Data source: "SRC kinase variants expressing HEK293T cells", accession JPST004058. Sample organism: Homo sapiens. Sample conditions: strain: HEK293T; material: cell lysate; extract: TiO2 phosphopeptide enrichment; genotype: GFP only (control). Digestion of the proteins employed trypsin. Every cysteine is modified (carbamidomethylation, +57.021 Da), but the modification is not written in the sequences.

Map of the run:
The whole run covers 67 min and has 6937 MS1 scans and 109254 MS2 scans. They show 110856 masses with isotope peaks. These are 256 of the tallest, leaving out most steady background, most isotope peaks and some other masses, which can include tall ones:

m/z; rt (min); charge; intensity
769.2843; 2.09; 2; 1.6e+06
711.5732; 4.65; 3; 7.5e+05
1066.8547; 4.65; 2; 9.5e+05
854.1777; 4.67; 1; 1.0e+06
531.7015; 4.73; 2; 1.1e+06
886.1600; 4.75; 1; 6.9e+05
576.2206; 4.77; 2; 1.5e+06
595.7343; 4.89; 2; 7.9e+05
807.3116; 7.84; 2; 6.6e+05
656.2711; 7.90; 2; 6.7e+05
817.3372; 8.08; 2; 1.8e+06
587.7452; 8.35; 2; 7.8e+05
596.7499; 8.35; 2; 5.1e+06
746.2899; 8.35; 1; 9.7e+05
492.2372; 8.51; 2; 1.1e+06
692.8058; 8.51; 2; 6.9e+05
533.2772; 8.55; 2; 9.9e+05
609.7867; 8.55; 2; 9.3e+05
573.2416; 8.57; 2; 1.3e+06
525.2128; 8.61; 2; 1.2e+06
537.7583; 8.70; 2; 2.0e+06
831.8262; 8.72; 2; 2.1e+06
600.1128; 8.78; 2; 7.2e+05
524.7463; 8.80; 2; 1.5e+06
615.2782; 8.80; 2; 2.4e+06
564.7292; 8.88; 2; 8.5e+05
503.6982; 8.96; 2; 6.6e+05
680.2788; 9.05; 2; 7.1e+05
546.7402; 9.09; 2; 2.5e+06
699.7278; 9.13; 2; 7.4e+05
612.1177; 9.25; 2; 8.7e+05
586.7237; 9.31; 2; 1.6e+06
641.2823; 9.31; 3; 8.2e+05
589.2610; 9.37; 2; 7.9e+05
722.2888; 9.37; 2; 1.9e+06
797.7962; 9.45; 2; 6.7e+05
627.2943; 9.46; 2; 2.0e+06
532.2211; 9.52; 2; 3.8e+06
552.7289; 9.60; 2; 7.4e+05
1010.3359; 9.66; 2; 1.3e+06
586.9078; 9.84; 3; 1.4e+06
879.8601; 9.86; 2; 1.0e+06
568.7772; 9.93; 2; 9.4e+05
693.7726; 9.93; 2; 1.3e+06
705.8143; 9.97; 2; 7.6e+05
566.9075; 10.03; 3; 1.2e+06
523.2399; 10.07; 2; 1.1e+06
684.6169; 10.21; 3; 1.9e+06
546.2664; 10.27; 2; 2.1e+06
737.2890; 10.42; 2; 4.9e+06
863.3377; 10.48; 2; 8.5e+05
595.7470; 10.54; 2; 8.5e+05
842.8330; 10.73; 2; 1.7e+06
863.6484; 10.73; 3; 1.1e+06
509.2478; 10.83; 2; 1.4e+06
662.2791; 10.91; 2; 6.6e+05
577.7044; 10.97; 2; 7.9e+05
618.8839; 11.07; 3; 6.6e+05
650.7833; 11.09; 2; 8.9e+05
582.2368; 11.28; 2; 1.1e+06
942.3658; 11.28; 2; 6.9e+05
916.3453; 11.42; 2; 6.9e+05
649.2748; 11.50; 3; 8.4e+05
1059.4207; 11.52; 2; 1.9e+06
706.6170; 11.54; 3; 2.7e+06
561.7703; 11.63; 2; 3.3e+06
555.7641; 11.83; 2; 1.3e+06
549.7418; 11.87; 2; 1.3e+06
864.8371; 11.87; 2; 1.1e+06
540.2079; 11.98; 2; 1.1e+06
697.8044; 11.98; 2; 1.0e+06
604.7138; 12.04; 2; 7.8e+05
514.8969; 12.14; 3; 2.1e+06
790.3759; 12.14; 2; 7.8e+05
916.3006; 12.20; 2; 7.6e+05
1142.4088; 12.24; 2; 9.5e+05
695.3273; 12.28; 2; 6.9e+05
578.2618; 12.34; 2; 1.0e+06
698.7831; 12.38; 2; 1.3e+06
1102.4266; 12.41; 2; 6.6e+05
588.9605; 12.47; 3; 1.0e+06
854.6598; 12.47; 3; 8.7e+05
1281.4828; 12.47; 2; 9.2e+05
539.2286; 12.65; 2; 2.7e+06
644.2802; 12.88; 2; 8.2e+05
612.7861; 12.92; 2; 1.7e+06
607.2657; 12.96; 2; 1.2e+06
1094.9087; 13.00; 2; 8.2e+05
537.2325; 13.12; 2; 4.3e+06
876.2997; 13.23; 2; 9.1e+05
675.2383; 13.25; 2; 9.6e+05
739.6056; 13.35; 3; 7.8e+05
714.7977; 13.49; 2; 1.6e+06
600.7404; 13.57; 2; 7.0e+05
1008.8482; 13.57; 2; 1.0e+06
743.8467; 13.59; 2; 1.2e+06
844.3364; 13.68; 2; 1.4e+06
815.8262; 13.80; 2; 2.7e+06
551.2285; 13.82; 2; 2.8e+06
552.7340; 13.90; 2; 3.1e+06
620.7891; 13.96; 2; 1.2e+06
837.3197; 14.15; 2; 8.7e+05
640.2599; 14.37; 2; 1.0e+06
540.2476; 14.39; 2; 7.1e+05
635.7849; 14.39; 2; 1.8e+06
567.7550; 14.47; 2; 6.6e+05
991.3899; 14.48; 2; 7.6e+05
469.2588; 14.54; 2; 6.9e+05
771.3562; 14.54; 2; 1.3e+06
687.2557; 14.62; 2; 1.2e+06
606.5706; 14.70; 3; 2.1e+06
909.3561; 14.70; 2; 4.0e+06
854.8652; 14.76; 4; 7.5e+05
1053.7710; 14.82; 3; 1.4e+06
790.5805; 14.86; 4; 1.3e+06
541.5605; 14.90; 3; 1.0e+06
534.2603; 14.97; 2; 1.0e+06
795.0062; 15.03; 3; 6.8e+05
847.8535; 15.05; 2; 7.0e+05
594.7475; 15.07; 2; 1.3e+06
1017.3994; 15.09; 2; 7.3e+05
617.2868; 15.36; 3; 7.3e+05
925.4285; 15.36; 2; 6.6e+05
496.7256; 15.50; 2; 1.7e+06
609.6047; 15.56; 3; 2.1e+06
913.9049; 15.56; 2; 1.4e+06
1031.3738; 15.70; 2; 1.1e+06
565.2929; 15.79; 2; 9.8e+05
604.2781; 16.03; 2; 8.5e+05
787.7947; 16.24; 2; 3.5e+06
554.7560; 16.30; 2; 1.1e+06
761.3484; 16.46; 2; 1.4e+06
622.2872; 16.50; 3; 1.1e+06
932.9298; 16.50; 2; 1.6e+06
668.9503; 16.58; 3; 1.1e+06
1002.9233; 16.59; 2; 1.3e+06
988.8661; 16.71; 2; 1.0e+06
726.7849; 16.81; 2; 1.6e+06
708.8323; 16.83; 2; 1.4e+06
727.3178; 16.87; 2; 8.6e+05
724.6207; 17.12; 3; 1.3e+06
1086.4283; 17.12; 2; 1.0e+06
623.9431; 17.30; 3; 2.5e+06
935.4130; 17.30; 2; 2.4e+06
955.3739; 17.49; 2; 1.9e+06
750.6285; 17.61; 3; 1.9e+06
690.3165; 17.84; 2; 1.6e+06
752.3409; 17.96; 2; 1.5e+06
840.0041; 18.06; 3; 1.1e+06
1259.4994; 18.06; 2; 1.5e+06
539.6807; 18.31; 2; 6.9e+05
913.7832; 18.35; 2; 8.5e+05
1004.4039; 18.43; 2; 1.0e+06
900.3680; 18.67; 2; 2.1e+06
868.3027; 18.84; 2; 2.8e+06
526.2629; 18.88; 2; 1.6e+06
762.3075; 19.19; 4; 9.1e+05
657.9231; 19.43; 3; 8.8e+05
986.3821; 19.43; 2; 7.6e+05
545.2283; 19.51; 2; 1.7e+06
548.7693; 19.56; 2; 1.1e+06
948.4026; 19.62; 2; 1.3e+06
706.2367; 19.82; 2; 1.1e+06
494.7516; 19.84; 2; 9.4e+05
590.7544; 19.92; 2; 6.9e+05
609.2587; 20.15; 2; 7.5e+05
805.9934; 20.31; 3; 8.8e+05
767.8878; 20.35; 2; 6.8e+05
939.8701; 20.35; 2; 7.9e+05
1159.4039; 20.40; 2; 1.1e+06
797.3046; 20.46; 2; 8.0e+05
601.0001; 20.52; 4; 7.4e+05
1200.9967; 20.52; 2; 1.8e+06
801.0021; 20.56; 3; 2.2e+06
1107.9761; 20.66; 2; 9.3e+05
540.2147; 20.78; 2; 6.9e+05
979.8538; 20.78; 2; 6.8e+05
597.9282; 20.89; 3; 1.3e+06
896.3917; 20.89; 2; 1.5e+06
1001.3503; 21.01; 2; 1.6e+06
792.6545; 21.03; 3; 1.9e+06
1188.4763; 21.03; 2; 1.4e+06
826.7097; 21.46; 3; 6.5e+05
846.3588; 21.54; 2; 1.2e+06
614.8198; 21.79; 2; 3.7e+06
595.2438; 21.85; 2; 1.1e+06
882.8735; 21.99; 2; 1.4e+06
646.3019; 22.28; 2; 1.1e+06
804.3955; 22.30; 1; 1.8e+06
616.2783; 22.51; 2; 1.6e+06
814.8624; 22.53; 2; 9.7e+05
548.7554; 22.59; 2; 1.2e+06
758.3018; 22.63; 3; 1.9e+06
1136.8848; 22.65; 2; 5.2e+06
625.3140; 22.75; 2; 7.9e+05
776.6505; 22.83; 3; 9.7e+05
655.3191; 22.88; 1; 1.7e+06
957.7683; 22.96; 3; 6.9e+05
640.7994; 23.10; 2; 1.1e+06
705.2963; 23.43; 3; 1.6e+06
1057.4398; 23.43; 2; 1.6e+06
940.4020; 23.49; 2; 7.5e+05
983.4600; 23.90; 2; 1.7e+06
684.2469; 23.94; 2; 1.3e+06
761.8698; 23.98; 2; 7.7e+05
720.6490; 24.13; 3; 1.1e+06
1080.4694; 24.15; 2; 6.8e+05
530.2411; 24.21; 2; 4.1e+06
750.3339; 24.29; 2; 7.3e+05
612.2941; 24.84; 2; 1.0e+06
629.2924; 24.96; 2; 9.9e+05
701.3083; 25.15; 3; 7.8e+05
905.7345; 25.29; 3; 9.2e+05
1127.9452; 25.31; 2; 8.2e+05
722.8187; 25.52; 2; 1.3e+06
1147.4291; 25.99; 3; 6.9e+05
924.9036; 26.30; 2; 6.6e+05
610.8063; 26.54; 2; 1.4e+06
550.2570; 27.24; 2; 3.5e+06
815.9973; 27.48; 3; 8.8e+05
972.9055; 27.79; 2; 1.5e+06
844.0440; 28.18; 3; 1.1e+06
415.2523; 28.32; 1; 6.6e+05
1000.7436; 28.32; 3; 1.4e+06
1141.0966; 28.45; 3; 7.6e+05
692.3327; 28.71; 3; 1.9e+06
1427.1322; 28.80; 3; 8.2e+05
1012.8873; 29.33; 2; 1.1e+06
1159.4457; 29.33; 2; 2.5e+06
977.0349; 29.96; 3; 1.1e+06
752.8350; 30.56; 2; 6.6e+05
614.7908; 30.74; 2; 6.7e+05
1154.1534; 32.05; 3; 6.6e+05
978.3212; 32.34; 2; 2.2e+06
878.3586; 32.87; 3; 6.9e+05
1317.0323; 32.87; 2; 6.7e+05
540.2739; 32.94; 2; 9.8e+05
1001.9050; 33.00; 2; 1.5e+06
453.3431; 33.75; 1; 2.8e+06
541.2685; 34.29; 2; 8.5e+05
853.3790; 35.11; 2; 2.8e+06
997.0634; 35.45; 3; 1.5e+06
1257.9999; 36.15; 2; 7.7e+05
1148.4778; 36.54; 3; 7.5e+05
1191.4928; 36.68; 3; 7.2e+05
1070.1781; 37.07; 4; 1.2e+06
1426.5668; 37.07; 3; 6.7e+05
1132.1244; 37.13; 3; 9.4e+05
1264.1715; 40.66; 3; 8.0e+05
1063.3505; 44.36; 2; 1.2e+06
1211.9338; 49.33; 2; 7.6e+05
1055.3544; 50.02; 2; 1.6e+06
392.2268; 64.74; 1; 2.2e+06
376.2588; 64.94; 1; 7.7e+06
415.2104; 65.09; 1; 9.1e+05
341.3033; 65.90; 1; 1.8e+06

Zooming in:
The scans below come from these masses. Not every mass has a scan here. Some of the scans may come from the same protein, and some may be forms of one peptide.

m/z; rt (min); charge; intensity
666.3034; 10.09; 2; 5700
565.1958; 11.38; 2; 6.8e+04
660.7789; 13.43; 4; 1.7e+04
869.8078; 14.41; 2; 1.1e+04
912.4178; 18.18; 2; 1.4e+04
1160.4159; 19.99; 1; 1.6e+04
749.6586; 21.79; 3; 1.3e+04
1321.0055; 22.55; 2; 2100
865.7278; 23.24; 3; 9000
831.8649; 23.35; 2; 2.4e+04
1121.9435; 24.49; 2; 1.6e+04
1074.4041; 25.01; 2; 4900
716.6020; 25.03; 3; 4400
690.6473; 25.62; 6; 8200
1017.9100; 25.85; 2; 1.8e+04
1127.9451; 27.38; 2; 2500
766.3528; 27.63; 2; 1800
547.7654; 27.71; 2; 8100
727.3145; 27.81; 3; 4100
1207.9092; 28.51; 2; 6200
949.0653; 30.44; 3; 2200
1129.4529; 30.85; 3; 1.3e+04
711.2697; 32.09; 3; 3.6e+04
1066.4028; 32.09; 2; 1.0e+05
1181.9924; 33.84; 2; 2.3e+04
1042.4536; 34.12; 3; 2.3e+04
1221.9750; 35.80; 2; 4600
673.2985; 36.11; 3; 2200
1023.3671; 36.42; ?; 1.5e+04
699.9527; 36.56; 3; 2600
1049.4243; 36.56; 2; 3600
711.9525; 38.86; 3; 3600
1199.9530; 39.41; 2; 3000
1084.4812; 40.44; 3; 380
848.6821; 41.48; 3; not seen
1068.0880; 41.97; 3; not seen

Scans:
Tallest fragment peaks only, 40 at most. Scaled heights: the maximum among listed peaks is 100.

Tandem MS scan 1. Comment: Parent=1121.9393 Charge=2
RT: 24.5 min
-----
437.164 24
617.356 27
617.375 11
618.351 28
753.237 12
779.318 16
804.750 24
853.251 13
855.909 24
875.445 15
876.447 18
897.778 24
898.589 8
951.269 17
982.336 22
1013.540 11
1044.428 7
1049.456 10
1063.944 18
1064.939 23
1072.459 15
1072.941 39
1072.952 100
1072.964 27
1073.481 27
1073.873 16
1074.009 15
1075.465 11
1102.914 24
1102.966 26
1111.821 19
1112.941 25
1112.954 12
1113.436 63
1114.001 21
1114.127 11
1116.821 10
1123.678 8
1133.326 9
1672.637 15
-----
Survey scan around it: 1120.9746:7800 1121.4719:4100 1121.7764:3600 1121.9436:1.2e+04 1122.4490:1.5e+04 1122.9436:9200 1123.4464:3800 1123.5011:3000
Suggested sequence: FLET(ph)DS(ph)EEEQEEVNEKK (confidence 0.90)
From: Nucleolar protein 8 (NOL8, Q76FK4)
Peaks accounted for:
- 617.356: y5+
- 875.445: y7+
- 779.318: y12++
- 1672.637: y13+
- 853.251: b6+
- 1072.952: precursor-H3PO4++
- 1112.941: precursor-H2O++
- 1113.436: precursor-NH3++

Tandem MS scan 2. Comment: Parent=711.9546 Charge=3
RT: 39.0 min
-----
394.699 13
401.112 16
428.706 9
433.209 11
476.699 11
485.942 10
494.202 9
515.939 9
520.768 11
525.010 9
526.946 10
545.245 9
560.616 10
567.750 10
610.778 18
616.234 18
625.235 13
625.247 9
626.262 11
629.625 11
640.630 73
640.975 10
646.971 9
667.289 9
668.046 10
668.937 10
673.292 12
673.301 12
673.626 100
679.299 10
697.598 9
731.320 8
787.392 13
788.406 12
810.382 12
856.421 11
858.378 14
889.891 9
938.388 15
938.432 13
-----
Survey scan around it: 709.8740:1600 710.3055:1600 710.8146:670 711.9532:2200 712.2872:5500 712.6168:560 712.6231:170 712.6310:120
Suggested sequence: EECPRPMS(ph)IS(ph)PPDFSPK (confidence 0.85)
From: Microtubule-associated protein 1B (MAP1B, P46821)
Peaks accounted for:
- 787.392: y7+
- 858.378: y14++
- 938.388: y15++
- 668.937: y16+++
- 856.421: y8-H3PO4+
- 428.706: y8-H3PO4++
- 401.112: b3-H2O+
- 625.235: b10-H3PO4++
- 679.299: precursor-H3PO4+++

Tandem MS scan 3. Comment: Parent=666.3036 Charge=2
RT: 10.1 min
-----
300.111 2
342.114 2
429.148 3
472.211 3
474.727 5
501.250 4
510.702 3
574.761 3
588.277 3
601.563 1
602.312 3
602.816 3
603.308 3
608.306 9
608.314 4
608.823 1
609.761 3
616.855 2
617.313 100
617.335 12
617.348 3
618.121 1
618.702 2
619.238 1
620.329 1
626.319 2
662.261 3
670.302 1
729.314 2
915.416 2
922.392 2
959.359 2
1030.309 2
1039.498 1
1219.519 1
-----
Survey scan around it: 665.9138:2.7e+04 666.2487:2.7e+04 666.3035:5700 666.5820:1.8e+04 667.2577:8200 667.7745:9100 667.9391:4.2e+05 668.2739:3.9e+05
Suggested sequence: LTASTESGRSS(ph)R (confidence 0.40); else LTASTESGRS(ph)SR (confidence 0.40); else LTASTES(ph)GRSSR (confidence 0.05)
From: Arf-GAP with dual PH domain-containing protein 2 (ADAP2, Q9NPF8)
Peaks accounted for (first sequence):
- 342.114: y2+
- 429.148: y3+
- 729.314: y6+
- 609.761: y11++
- 603.308: b6+
- 474.727: y9-H3PO4++
- 617.313: precursor-H3PO4++

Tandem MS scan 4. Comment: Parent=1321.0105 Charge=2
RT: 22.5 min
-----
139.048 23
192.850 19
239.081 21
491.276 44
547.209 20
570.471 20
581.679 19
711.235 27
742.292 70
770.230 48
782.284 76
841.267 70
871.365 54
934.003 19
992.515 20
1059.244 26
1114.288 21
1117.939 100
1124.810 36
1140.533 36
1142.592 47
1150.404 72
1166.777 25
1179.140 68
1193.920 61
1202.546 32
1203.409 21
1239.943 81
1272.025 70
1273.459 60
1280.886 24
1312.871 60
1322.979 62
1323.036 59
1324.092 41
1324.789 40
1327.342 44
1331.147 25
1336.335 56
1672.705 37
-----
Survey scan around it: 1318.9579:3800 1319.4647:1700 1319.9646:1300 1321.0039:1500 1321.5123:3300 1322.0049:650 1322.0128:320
Suggested sequence: AET(ph)EEAEEPEEDGEEHVCVSASK (confidence 0.60)
From: Microtubule-associated protein 1B (MAP1B, P46821), if the peptide is right
Peaks accounted for:
- 491.276: y5+
- 1202.546: y11+
- 1672.705: y15+
- 711.235: b6+
- 742.292: b7-H3PO4+
- 1272.025: precursor-H3PO4++

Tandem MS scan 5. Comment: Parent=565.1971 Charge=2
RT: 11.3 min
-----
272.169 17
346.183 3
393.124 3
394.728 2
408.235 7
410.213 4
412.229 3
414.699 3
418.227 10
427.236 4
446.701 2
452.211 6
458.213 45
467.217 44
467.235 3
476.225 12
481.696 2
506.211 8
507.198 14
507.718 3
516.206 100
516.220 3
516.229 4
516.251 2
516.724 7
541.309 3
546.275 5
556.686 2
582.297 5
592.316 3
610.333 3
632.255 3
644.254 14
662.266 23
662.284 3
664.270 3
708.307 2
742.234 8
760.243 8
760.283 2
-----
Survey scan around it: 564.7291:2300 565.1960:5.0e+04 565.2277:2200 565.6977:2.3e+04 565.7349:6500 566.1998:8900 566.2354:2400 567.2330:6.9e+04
Suggested sequence: unidentified

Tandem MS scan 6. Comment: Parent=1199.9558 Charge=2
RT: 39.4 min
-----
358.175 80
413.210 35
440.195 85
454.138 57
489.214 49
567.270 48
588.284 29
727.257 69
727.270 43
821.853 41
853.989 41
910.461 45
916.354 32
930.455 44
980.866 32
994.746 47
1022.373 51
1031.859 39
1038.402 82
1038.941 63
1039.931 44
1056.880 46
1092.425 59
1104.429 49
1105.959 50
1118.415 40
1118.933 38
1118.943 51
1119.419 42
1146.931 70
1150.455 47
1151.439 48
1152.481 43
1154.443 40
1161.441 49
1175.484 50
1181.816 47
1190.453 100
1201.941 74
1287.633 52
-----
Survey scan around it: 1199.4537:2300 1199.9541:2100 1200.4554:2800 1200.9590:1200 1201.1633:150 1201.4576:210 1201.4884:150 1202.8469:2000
Suggested sequence: NTAAMVCS(ph)LENRDECLMCGS at M+1 (confidence 0.85)
From: Ribonucleoside-diphosphate reductase large subunit (RRM1, P23921)
Peaks accounted for:
- 454.138: y4+
- 727.257: y6+
- 358.175: b4+
- 489.214: b5+
- 588.284: b6+
- 916.354: b15++
- 1038.402: b17++
- 1118.415: b18++
- 1146.931: b19++
- 1150.455: precursor-H3PO4++
- 1190.453: precursor-H2O++

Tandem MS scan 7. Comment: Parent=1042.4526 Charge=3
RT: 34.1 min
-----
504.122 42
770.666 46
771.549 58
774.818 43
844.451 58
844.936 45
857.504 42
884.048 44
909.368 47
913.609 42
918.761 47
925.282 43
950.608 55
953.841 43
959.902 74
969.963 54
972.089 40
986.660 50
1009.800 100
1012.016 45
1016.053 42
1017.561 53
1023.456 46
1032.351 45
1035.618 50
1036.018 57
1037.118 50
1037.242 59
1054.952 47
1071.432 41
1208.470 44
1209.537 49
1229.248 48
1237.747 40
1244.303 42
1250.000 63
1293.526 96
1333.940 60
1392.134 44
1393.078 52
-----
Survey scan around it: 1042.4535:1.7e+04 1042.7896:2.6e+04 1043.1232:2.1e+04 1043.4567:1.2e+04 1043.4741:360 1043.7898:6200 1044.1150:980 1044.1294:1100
Suggested sequence: TLEVVS(ph)PSQSVTGSAGHTPYYQS(ph)PTDEK (confidence 0.45); else TLEVVSPS(ph)QSVTGSAGHTPYYQS(ph)PTDEK (confidence 0.05)
From: Microtubule-associated protein 1B (MAP1B, P46821), if the peptide is right
Peaks accounted for (first sequence):
- 909.368: y16++
- 959.902: y17++
- 1209.537: y10-H3PO4+
- 1009.800: precursor-H3PO4+++

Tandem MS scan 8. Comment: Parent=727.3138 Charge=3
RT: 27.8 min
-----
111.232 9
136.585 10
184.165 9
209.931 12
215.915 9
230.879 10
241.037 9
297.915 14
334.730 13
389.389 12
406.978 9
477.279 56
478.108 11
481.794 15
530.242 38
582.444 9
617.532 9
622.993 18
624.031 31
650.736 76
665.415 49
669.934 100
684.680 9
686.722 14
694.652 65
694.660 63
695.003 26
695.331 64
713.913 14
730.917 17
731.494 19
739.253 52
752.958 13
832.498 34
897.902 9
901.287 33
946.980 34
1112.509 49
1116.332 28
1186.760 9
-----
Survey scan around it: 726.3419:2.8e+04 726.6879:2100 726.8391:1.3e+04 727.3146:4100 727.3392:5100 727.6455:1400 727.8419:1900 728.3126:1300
Suggested sequence: NDREY(ph)DSGDTDEIIAMKK (confidence 0.45); else NDREYDS(ph)GDTDEIIAMKK (confidence 0.10)
From: Nucleolar protein 8 (NOL8, Q76FK4), if the peptide is right
Peaks accounted for (first sequence):
- 477.279: y4+
- 832.498: y7+
- 739.253: b12++
- 694.652: precursor-H3PO4+++

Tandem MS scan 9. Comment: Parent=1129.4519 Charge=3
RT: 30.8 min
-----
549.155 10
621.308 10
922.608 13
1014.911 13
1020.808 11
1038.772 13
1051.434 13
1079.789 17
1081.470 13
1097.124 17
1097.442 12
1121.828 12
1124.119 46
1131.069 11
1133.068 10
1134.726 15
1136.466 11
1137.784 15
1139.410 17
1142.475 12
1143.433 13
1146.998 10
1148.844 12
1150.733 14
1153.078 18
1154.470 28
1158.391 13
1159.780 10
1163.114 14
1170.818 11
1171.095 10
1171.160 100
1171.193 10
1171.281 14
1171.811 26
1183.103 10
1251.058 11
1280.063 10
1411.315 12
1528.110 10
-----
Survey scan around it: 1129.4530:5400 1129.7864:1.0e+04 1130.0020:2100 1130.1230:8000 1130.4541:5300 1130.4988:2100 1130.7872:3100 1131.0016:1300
Suggested sequence: ESDSDS(ph)EGPIQYRDEEDEDESYQSALANK (confidence 0.15); else ESDSDSEGPIQYRDEEDEDESYQS(ph)ALANK (confidence 0.15); else ESDS(ph)DSEGPIQYRDEEDEDESYQSALANK (confidence 0.10); else ESDSDSEGPIQYRDEEDEDES(ph)YQSALANK (confidence 0.10)
From: Phosphatase and actin regulator 4 (PHACTR4, Q8IZ21), if the peptide is right
Peaks accounted for (first sequence):
- 1081.470: y18++
- 1528.110: y26++
- 1136.466: y19-H2O++

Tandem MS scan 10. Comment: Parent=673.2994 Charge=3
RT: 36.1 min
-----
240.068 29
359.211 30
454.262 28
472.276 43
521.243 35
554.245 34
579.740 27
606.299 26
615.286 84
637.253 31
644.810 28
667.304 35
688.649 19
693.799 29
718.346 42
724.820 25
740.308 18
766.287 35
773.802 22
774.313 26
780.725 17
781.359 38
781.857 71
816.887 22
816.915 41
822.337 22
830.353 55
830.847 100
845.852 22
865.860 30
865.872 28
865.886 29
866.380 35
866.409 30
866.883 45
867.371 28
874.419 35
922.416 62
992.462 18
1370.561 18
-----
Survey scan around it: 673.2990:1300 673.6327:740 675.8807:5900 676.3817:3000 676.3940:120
Suggested sequence: SSLALCLDSDS(ph)EDELKR (confidence 0.55); else SSLALCLDS(ph)DSEDELKR (confidence 0.35)
From: Ubiquitin carboxyl-terminal hydrolase 37 (USP37, Q86T82)
Peaks accounted for (first sequence):
- 579.740: y9++
- 637.253: y10++
- 693.799: y11++
- 830.353: y13++
- 865.872: y14++
- 922.416: y15++
- 472.276: b5+
- 644.810: y11-H3PO4++
- 724.820: y12-H3PO4++
- 781.359: y13-H3PO4++
- 816.887: y14-H3PO4++
- 781.857: y13-H3PO4++ M+1
- 866.380: y14++ M+1
- 866.883: y14++ M+2

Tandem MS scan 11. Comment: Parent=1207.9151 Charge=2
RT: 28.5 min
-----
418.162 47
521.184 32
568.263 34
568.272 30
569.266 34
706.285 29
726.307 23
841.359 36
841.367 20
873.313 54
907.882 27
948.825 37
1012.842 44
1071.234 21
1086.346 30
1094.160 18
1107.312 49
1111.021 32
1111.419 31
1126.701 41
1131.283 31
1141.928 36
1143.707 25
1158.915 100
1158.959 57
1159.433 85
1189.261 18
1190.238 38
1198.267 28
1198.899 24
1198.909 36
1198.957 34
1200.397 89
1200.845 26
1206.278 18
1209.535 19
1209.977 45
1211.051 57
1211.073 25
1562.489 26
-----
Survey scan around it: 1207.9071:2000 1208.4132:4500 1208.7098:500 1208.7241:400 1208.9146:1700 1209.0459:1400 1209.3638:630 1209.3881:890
Suggested sequence: FEDEGAGFEES(ph)S(ph)ETGDYEEK (confidence 0.85)
From: Microtubule-associated protein 1B (MAP1B, P46821)
Peaks accounted for:
- 568.263: y4+
- 841.359: y7+
- 1562.489: y12+
- 521.184: b4+
- 1111.419: b10+
- 1158.915: precursor-H3PO4++
- 1198.899: precursor-H2O++

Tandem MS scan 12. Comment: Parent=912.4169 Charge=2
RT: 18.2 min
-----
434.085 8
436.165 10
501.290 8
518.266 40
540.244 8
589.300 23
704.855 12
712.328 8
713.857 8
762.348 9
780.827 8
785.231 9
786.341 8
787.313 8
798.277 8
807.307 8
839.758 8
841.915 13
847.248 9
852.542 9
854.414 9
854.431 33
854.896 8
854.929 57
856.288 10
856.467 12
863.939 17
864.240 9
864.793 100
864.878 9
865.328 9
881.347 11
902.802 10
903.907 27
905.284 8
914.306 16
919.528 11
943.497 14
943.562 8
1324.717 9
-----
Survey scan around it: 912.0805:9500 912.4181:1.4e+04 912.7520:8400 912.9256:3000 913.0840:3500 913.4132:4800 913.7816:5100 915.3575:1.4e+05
Suggested sequence: AGTATS(ph)PAGSSPAVAGGTQR (confidence 0.60); else AGTATSPAGS(ph)SPAVAGGTQR (confidence 0.20); else AGTAT(ph)SPAGSSPAVAGGTQR (confidence 0.05)
From: Treacle protein (TCOF1, Q13428)
Peaks accounted for (first sequence):
- 518.266: y5+
- 589.300: y6+
- 856.467: y9+
- 943.497: y10+
- 762.348: y16++
- 881.347: b10+
- 903.907: precursor-NH3++

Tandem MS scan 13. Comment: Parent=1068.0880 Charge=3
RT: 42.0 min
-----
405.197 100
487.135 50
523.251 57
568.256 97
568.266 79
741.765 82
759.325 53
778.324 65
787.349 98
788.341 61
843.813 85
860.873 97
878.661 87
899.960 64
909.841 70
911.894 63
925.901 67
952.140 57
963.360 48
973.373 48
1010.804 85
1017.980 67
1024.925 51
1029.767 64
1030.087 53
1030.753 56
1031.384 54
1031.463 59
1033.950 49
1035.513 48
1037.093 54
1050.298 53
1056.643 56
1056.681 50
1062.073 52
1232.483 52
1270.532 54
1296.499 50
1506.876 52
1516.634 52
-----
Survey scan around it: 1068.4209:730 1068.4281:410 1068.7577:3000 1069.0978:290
Suggested sequence: (pyro)-QGVDDIEKFEDEGAGFEESS(ph)ETGDYEEK (confidence 0.20); else (pyro)-QGVDDIEKFEDEGAGFEES(ph)SETGDYEEK (confidence 0.15); else (pyro)-QGVDDIEKFEDEGAGFEESSET(ph)GDYEEK (confidence 0.15); else (pyro)-QGVDDIEKFEDEGAGFEESSETGDY(ph)EEK (confidence 0.10)
From: Microtubule-associated protein 1B (MAP1B, P46821), if the peptide is right
Peaks accounted for (first sequence):
- 405.197: y3+
- 568.256: y4+
- 741.765: y12++
- 843.813: y14++
- 1296.499: y22++
- 1516.634: b14+
- 787.349: b15++
- 860.873: b16++
- 963.360: y17-H2O++
- 778.324: b15-H2O++
- 1024.925: b19-NH3++
- 1062.073: precursor-H2O+++

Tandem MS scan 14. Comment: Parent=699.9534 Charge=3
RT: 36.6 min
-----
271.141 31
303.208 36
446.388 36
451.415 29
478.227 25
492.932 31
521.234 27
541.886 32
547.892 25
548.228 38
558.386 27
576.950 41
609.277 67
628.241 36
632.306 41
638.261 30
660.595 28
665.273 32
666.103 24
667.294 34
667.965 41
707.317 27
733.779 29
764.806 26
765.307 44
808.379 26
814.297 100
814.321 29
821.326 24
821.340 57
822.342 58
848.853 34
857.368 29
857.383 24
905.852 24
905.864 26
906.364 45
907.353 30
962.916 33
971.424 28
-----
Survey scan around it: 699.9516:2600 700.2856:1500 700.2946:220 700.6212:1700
Suggested sequence: SSLALCLDS(ph)DS(ph)EDELKR (confidence 0.90)
From: Ubiquitin carboxyl-terminal hydrolase 37 (USP37, Q86T82)
Peaks accounted for:
- 733.779: y11++
- 905.852: y14++
- 632.306: b6+
- 628.241: y10-H3PO4++
- 764.806: y12-H3PO4++
- 821.340: y13-H3PO4++
- 667.294: precursor-H3PO4+++
- 765.307: y12-H3PO4++ M+1

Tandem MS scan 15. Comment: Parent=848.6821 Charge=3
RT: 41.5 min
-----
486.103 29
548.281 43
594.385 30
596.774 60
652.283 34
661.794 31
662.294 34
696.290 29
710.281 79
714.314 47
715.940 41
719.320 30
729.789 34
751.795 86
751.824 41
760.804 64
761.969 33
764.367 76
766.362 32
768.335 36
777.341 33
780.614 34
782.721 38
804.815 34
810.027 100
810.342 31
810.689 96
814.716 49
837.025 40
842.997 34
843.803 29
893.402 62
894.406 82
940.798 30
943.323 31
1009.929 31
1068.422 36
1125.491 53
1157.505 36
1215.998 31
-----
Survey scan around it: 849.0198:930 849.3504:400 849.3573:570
Suggested sequence: VNLWKS(ph)DSS(ph)LETMENTGVMDK (confidence 0.40); else VNLWKSDS(ph)S(ph)LETMENTGVMDK (confidence 0.25); else VNLWKS(ph)DS(ph)SLETMENTGVMDK (confidence 0.25)
From: Phosphatidylinositide phosphatase SAC2 (INPP5F, Q9Y2H2)
Peaks accounted for (first sequence):
- 764.367: y7+
- 893.402: y8+
- 1125.491: y10+
- 710.281: b11++
- 760.804: b12++
- 596.774: b10-H3PO4++
- 751.795: b12-H2O++
- 777.341: b13-H3PO4++

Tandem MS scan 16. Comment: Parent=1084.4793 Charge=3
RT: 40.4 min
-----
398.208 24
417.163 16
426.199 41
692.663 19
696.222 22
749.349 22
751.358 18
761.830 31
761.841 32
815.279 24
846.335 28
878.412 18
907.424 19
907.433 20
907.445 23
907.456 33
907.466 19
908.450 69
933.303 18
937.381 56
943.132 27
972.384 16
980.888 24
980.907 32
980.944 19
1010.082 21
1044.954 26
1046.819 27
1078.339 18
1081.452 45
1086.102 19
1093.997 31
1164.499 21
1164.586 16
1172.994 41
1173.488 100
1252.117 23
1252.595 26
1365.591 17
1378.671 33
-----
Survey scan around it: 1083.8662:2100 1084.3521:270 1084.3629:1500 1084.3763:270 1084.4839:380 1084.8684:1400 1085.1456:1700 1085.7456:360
Suggested sequence: PGAAEPEVGVPSSLSPSS(ph)PSSSWTETDVEER (confidence 0.25); else PGAAEPEVGVPSSLSPSSPSSS(ph)WTETDVEER (confidence 0.10); else PGAAEPEVGVPSSLSPS(ph)SPSSSWTETDVEER (confidence 0.10)
From: 2',5'-phosphodiesterase 12 (PDE12, Q6L8Q7), if the peptide is right
Peaks accounted for (first sequence):
- 1164.499: y9+
- 761.841: y13++
- 937.381: y16++
- 980.888: y17++
- 1172.994: y21++
- 426.199: b5+
- 751.358: b8+
- 907.456: b10+
- 1378.671: b15+
- 972.384: y17-NH3++
- 1173.488: y21++ M+1

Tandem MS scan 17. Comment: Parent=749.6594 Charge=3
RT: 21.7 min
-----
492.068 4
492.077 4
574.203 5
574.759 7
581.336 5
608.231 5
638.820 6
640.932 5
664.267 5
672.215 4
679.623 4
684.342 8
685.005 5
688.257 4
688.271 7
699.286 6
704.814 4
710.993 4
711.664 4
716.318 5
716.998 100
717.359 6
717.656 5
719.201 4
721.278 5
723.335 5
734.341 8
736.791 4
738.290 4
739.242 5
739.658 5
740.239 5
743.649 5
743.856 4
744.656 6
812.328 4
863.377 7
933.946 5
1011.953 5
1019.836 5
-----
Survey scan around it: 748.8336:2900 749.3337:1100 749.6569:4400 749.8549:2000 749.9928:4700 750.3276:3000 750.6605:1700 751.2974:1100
Suggested sequence: GKGS(ph)LGS(ph)QGAKDEPEEELQK (confidence 0.60)
From: Treacle protein (TCOF1, Q13428), if the peptide is right
Peaks accounted for:
- 688.271: b13++
- 736.791: b14++
- 574.759: b12-H3PO4++
- 716.998: precursor-H3PO4+++
- 743.649: precursor-H2O+++

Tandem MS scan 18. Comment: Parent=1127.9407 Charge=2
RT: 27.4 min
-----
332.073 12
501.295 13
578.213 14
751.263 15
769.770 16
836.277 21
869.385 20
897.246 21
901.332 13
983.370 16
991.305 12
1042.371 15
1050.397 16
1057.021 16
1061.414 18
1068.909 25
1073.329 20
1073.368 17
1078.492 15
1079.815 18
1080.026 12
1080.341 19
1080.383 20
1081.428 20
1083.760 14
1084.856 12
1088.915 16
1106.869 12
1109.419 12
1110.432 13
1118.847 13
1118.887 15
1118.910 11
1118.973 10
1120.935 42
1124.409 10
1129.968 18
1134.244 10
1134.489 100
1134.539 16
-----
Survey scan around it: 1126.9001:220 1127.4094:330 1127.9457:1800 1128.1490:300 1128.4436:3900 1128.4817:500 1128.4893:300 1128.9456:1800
Suggested sequence: FEDEGAGFEESSETGDYEEK (confidence 0.60)
From: Microtubule-associated protein 1B (MAP1B, P46821), if the peptide is right
Peaks accounted for:
- 578.213: b5+

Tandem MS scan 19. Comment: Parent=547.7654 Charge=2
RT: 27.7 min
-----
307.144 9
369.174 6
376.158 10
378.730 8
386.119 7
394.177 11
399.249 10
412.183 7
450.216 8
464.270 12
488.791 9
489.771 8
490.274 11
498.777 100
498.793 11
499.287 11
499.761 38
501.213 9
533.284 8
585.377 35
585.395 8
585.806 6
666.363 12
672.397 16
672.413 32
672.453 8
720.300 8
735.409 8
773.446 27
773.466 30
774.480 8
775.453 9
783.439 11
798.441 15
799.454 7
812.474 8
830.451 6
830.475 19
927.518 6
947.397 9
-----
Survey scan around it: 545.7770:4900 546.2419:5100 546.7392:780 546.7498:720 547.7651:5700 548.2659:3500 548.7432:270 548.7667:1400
Suggested sequence: S(ph)PGTSPLLSR (confidence 0.99)
From: La-related protein 6 (LARP6, Q9BRS8)
Peaks accounted for:
- 585.377: y5+
- 672.397: y6+
- 773.446: y7+
- 830.475: y8+
- 927.518: y9+
- 464.270: y9++
- 720.300: b7+
- 812.474: y8-H2O+
- 412.183: b5-H3PO4+
- 735.409: b8-H3PO4+
- 498.777: precursor-H3PO4++

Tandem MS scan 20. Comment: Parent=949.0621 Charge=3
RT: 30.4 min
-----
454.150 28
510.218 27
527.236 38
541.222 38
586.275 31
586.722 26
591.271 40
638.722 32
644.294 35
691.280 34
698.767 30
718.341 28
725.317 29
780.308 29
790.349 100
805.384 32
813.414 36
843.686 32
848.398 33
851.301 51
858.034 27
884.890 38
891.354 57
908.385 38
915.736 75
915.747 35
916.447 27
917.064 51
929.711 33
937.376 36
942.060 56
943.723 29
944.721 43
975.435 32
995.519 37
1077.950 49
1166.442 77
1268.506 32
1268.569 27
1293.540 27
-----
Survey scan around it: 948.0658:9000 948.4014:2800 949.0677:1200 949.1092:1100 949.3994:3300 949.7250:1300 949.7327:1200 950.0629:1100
Suggested sequence: ITRT(ph)PQASTYSYETSDLCY(ph)TAEK (confidence 0.55); else IT(ph)RTPQASTYSYETSDLCY(ph)TAEK (confidence 0.10); else ITRTPQASTY(ph)SYETSDLCY(ph)TAEK (confidence 0.05); else ITRTPQAS(ph)TYSYETSDLCY(ph)TAEK (confidence 0.05)
From: Microtubule-associated protein 1B (MAP1B, P46821), if the peptide is right
Peaks accounted for (first sequence):
- 691.280: y5+
- 851.301: y6+
- 1166.442: y9+
- 698.767: y11++
- 780.308: y12++
- 848.398: b7+
- 725.317: b12++
- 1077.950: b18++
- 591.271: b10-H2O++
- 1268.569: b11-H2O+

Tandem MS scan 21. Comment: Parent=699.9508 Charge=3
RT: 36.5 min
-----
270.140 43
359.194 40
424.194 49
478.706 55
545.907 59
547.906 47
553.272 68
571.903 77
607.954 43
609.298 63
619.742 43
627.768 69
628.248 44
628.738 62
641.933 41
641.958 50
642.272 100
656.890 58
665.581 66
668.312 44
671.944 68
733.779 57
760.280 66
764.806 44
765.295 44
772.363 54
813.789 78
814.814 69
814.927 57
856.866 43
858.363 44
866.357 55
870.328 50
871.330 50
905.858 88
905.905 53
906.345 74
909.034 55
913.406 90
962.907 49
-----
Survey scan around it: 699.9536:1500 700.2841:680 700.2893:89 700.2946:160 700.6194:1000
Suggested sequence: SSLALCLDS(ph)DS(ph)EDELKR (confidence 0.90)
From: Ubiquitin carboxyl-terminal hydrolase 37 (USP37, Q86T82)
Peaks accounted for:
- 478.706: y7++
- 733.779: y11++
- 813.789: y12++
- 870.328: y13++
- 905.858: y14++
- 641.933: y15+++
- 359.194: b4+
- 628.248: y10-H3PO4++
- 764.806: y12-H3PO4++
- 856.866: y14-H3PO4++
- 913.406: y15-H3PO4++
- 270.140: b3-H2O+

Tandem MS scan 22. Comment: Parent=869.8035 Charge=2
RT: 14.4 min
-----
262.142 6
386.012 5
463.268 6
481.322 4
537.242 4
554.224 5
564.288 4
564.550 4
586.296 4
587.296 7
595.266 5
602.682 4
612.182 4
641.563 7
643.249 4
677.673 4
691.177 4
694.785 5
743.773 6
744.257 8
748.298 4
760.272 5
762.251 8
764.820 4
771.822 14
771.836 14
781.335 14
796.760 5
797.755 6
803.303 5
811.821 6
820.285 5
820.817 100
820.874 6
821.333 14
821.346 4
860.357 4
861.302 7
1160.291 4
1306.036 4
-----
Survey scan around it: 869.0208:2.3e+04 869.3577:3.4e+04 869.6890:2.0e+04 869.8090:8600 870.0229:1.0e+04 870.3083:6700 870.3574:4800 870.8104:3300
Suggested sequence: HDGRES(ph)FES(ph)EEEK (confidence 0.90)
From: Zinc finger CCHC domain-containing protein 2 (ZCCHC2, Q9C0B9)
Peaks accounted for:
- 743.773: y11++
- 595.266: b5+
- 762.251: b6+
- 796.760: b12++
- 694.785: y11-H3PO4++
- 744.257: b6-H2O+
- 820.817: precursor-H3PO4++
- 861.302: precursor-NH3++

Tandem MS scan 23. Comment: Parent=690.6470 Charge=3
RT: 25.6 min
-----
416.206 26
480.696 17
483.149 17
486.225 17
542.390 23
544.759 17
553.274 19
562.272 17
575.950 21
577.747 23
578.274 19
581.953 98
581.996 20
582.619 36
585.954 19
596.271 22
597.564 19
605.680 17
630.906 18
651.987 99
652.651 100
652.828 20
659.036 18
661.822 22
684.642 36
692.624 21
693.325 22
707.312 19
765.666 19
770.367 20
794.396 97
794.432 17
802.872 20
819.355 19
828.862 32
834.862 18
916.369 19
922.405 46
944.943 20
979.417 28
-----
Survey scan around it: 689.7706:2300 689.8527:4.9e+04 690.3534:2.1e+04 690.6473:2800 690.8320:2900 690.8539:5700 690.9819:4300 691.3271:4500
Suggested sequence: LDSS(ph)PSVSSTLAAKDDPDGK (confidence 0.50); else LDS(ph)SPSVSSTLAAKDDPDGK (confidence 0.10)
From: Treacle protein (TCOF1, Q13428), if the peptide is right
Peaks accounted for (first sequence):
- 416.206: y4+
- 652.828: y13++
- 794.396: y16++
- 483.149: b4+
- 819.355: b16-NH3++
- 684.642: precursor-H2O+++

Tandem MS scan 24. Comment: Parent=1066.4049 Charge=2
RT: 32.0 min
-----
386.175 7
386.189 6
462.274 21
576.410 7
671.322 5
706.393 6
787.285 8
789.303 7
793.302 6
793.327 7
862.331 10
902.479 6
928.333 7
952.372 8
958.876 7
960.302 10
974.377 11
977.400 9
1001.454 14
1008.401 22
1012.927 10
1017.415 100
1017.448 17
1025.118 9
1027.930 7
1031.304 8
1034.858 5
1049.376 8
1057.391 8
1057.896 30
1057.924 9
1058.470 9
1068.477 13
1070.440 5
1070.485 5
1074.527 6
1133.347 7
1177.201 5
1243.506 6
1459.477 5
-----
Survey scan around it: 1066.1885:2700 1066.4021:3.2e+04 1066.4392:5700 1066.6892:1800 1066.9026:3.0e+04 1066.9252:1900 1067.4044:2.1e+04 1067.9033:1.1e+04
Suggested sequence: NDREYDS(ph)GDT(ph)DEIIAMK (confidence 0.90)
From: Nucleolar protein 8 (NOL8, Q76FK4)
Peaks accounted for:
- 462.274: y4+
- 386.175: b3+
- 793.302: b6+
- 960.302: b7+
- 902.479: y8-H3PO4+
- 1074.527: y10-H3PO4+
- 862.331: b7-H3PO4+
- 1459.477: b12-H3PO4+
- 1017.415: precursor-H3PO4++
- 1057.391: precursor-H2O++
- 1057.896: precursor-NH3++

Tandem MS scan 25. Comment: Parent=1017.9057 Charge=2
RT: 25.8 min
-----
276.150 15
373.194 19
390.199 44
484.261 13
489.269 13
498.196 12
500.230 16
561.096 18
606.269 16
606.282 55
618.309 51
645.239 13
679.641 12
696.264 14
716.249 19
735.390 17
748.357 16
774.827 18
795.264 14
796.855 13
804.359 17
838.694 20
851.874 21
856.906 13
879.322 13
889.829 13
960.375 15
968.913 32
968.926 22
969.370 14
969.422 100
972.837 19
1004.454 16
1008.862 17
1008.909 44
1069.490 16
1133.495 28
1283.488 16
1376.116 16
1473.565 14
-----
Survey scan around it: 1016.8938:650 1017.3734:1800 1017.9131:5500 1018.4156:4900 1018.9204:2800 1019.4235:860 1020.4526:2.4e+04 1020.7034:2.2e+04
Suggested sequence: FLETDS(ph)EEEQEEVNEK (confidence 0.60); else FLET(ph)DSEEEQEEVNEK (confidence 0.30)
From: Nucleolar protein 8 (NOL8, Q76FK4)
Peaks accounted for (first sequence):
- 489.269: y4+
- 618.309: y5+
- 1004.454: y8+
- 1133.495: y9+
- 390.199: b3+
- 606.282: b5+
- 879.322: y14-NH3++
- 968.913: precursor-H3PO4++
- 1008.909: precursor-H2O++

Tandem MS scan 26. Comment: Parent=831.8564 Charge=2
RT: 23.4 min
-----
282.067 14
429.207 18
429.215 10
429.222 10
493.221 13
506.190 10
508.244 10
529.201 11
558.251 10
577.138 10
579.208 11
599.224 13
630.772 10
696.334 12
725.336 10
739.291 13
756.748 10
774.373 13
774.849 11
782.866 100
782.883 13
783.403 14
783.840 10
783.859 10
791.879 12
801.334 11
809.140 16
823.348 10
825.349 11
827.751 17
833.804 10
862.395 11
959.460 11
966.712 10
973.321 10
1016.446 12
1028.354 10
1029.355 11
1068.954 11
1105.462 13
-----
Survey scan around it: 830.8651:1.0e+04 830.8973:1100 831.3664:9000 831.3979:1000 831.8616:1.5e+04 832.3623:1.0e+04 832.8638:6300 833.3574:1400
Suggested sequence: GKNEES(ph)LESTEGFR (confidence 0.65); else GKNEESLES(ph)TEGFR (confidence 0.15); else GKNEESLEST(ph)EGFR (confidence 0.05)
From: Calcineurin-binding protein cabin-1 (CABIN1, Q9Y6J0)
Peaks accounted for (first sequence):
- 508.244: y4+
- 696.334: y6+
- 1105.462: y9+
- 739.291: y12++
- 429.207: b4+
- 558.251: b5+
- 782.866: precursor-H3PO4++
- 823.348: precursor-NH3++

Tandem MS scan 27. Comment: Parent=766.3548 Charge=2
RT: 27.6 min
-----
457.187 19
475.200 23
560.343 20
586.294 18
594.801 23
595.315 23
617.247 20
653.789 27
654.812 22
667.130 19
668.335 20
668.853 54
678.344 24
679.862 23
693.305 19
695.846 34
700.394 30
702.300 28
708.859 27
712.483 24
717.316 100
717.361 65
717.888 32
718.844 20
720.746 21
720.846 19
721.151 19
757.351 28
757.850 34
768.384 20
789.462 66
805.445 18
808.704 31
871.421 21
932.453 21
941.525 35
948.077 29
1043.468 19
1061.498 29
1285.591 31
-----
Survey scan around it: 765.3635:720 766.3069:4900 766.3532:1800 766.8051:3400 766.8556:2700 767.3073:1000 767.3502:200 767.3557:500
Suggested sequence: LNCSTS(ph)PEIFRK (confidence 0.70); else LNCS(ph)TSPEIFRK (confidence 0.15)
From: La-related protein 6 (LARP6, Q9BRS8)
Peaks accounted for (first sequence):
- 789.462: y6+
- 475.200: b4+
- 693.305: b11++
- 457.187: b4-H2O+
- 717.361: precursor-H3PO4++
- 757.351: precursor-H2O++
- 757.850: precursor-NH3++

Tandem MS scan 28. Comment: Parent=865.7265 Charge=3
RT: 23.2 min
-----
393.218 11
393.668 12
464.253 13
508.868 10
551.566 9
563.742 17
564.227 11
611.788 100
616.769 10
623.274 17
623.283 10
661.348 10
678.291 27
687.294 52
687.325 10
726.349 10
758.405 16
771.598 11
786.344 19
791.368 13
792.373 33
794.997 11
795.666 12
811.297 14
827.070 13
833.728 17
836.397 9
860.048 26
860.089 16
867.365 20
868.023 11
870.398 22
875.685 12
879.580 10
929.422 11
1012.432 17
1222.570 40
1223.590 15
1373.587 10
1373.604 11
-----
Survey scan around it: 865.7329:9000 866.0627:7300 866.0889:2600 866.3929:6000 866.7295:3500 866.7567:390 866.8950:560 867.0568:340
Suggested sequence: RDGEAQEAASETQPLSS(ph)PPTAASSK (confidence 0.65); else RDGEAQEAASETQPLS(ph)SPPTAASSK (confidence 0.25)
From: Calcineurin-binding protein cabin-1 (CABIN1, Q9Y6J0)
Peaks accounted for (first sequence):
- 661.348: y7+
- 758.405: y8+
- 1012.432: y10+
- 1222.570: y12+
- 611.788: y12++
- 726.349: y14++
- 786.344: b7+
- 393.668: b7++
- 623.274: b12++
- 1373.587: b13+
- 687.294: b13++
- 792.373: b15++
- 563.742: b11-H2O++
- 564.227: b11-NH3++
- 678.291: b13-H2O++
- 870.398: b17-H3PO4++
- 860.048: precursor-NH3+++

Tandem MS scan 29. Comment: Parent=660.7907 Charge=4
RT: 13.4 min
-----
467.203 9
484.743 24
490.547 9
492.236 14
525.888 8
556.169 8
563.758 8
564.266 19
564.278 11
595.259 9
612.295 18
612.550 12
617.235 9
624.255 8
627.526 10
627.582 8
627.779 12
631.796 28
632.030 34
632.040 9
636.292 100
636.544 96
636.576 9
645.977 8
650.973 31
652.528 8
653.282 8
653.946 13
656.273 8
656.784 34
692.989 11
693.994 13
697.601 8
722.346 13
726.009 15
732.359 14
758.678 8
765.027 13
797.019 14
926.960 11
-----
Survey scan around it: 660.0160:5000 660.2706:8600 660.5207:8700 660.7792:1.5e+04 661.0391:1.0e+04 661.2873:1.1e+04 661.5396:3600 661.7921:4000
Suggested sequence: DHNVGS(ph)PPKSPTHAS(ph)PQHTQTEK (confidence 0.35); else DHNVGSPPKS(ph)PTHAS(ph)PQHTQTEK (confidence 0.10); else DHNVGS(ph)PPKS(ph)PTHASPQHTQTEK (confidence 0.10)
From: Bridge-like lipid transfer protein family member 3B (BLTP3B, A0JNW5), if the peptide is right
Peaks accounted for (first sequence):
- 484.743: y8++
- 650.973: y17+++
- 758.678: y20+++
- 632.030: y22++++
- 595.259: y10-NH3++
- 722.346: y13-H3PO4++
- 926.960: y17-H3PO4++
- 636.292: precursor-H3PO4++++
- 656.273: precursor-H2O++++
- 636.544: precursor-H3PO4++++ M+1

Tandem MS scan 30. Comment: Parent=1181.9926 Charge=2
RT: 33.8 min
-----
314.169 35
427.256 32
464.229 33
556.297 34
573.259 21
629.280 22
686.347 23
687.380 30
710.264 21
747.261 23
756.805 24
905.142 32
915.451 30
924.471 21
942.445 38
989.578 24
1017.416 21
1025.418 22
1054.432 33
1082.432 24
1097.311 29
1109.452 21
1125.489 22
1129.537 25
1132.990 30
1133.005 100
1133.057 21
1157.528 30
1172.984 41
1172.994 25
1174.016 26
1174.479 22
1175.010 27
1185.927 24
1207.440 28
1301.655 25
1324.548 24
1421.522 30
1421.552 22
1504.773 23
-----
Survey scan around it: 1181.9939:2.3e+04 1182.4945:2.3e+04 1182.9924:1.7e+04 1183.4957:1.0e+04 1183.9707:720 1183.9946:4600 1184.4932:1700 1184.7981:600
Suggested sequence: IAELEEEQSQGSTTNS(ph)DWMK (confidence 0.40); else IAELEEEQSQGS(ph)TTNSDWMK (confidence 0.20); else IAELEEEQSQGSTT(ph)NSDWMK (confidence 0.15); else IAELEEEQSQGST(ph)TNSDWMK (confidence 0.10)
From: Microtubule-associated protein 1B (MAP1B, P46821)
Peaks accounted for (first sequence):
- 464.229: y3+
- 1421.552: y12+
- 1025.418: y17++
- 314.169: b3+
- 427.256: b4+
- 556.297: b5+
- 942.445: b8+
- 1157.528: b10+
- 1129.537: a10+
- 1133.005: precursor-H3PO4++
- 1172.984: precursor-H2O++

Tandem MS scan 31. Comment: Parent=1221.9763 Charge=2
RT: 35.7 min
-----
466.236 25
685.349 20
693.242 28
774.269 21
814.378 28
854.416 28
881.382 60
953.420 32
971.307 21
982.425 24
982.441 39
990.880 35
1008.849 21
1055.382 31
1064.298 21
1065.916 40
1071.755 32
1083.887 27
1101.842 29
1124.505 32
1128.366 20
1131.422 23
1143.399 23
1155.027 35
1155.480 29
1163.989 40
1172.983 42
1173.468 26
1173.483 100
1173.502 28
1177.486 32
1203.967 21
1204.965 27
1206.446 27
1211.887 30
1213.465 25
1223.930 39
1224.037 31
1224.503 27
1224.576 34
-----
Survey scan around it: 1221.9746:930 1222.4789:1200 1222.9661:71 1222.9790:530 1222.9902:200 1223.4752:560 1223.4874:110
Suggested sequence: IAELEEEQS(ph)QGS(ph)TTNSDWMK (confidence 0.80); else IAELEEEQS(ph)QGST(ph)TNSDWMK (confidence 0.05)
From: Microtubule-associated protein 1B (MAP1B, P46821)
Peaks accounted for (first sequence):
- 881.382: y7+
- 982.425: y8+
- 1206.446: y10+
- 1008.849: y16++
- 814.378: b7+
- 1131.422: y9-H2O+
- 1172.983: precursor-H3PO4++
- 1213.465: precursor-NH3++
- 1173.483: precursor-H3PO4++ M+1

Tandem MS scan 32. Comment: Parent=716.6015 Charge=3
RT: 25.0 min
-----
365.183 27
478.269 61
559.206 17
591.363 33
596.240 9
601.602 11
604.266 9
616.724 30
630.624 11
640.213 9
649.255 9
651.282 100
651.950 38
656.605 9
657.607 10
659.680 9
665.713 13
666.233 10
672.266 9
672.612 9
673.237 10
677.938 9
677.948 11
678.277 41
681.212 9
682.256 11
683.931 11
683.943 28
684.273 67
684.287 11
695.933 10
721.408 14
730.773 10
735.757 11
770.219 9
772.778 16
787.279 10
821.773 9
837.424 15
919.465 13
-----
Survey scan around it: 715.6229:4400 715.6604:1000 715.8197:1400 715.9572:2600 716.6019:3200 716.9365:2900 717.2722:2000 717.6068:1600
Suggested sequence: NDREYDS(ph)GDT(ph)DEIIAM(ox)K (confidence 0.85)
From: Nucleolar protein 8 (NOL8, Q76FK4)
Peaks accounted for:
- 365.183: y3+
- 478.269: y4+
- 591.363: y5+
- 735.757: y12++
- 678.277: b5+
- 665.713: b11-H3PO4++
- 770.219: b12-H2O++
- 683.943: precursor-H3PO4+++
- 684.273: precursor-H3PO4+++ M+1

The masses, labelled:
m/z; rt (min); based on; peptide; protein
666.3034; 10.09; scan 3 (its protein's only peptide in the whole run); LTASTESGRSS(ph)R (site uncertain); ADAP2 (rests on one peptide)
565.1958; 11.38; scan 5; unlabelled; -
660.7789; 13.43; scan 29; DHNVGS(ph)PPKSPTHAS(ph)PQHTQTEK (only a guess); BLTP3B, if the peptide is right
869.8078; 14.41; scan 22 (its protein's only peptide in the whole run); HDGRES(ph)FES(ph)EEEK; ZCCHC2 (rests on one peptide)
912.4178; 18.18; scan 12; AGTATS(ph)PAGSSPAVAGGTQR (site uncertain); TCOF1
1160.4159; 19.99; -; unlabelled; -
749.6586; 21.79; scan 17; GKGS(ph)LGS(ph)QGAKDEPEEELQK (uncertain); TCOF1, if the peptide is right
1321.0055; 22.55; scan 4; AET(ph)EEAEEPEEDGEEHVCVSASK (uncertain); MAP1B, if the peptide is right
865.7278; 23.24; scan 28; RDGEAQEAASETQPLSS(ph)PPTAASSK (site uncertain); CABIN1
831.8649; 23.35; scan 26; GKNEES(ph)LESTEGFR (site uncertain); CABIN1
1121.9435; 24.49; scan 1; FLET(ph)DS(ph)EEEQEEVNEKK; NOL8
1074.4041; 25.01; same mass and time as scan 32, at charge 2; NDREYDS(ph)GDT(ph)DEIIAM(ox)K; NOL8
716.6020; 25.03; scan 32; NDREYDS(ph)GDT(ph)DEIIAM(ox)K; NOL8
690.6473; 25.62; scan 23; LDSS(ph)PSVSSTLAAKDDPDGK (only a guess); TCOF1, if the peptide is right
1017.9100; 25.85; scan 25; FLETDS(ph)EEEQEEVNEK (site uncertain); NOL8
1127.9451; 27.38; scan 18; FEDEGAGFEESSETGDYEEK (uncertain); MAP1B, if the peptide is right
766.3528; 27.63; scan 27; LNCSTS(ph)PEIFRK (site uncertain); LARP6
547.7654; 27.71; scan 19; S(ph)PGTSPLLSR; LARP6
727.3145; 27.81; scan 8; NDREY(ph)DSGDTDEIIAMKK (only a guess); NOL8, if the peptide is right
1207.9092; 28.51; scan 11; FEDEGAGFEES(ph)S(ph)ETGDYEEK; MAP1B
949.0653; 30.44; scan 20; ITRT(ph)PQASTYSYETSDLCY(ph)TAEK (uncertain); MAP1B, if the peptide is right
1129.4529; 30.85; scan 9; ESDSDS(ph)EGPIQYRDEEDEDESYQSALANK (only a guess); PHACTR4, if the peptide is right
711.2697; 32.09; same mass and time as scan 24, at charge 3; NDREYDS(ph)GDT(ph)DEIIAMK; NOL8
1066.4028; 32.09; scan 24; NDREYDS(ph)GDT(ph)DEIIAMK; NOL8
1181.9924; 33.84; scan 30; IAELEEEQSQGSTTNS(ph)DWMK (site uncertain); MAP1B
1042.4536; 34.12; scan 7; TLEVVS(ph)PSQSVTGSAGHTPYYQS(ph)PTDEK (only a guess); MAP1B, if the peptide is right
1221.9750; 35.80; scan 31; IAELEEEQS(ph)QGS(ph)TTNSDWMK (site uncertain); MAP1B
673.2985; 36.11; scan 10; SSLALCLDSDS(ph)EDELKR (site uncertain); USP37
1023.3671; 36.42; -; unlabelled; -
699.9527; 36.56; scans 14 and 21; SSLALCLDS(ph)DS(ph)EDELKR; USP37
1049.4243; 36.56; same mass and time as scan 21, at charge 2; SSLALCLDS(ph)DS(ph)EDELKR; USP37
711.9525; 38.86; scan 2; EECPRPMS(ph)IS(ph)PPDFSPK; MAP1B
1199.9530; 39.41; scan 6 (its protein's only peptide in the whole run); NTAAMVCS(ph)LENRDECLMCGS at M+1; RRM1 (rests on one peptide)
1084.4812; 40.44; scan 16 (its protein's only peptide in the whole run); PGAAEPEVGVPSSLSPSS(ph)PSSSWTETDVEER (only a guess); PDE12, if the peptide is right (rests on one peptide)
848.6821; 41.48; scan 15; VNLWKS(ph)DSS(ph)LETMENTGVMDK (site uncertain); INPP5F
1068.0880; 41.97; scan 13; (pyro)-QGVDDIEKFEDEGAGFEESS(ph)ETGDYEEK (only a guess); MAP1B, if the peptide is right

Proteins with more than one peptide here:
- Scans 1, 24, 25 and 32: 3 peptides of Nucleolar protein 8 (NOL8, Q76FK4). These scans cover residues 372-388 and 885-901 of its 1167 residues. Scan 8 may belong here too.
- Scans 2, 11, 30 and 31: 3 peptides of Microtubule-associated protein 1B (MAP1B, P46821). These scans cover residues 328-347, 926-945 and 1611-1627 of its 2468 residues. Scans 4, 7, 13, 18 and 20 may belong here too.
- Scans 19 and 27: 2 peptides of La-related protein 6 (LARP6, Q9BRS8). These scans cover residues 404-415 and 447-456 of its 491 residues.
- Scans 26 and 28: 2 peptides of Calcineurin-binding protein cabin-1 (CABIN1, Q9Y6J0). These scans cover residues 1434-1447 and 2078-2102 of its 2220 residues.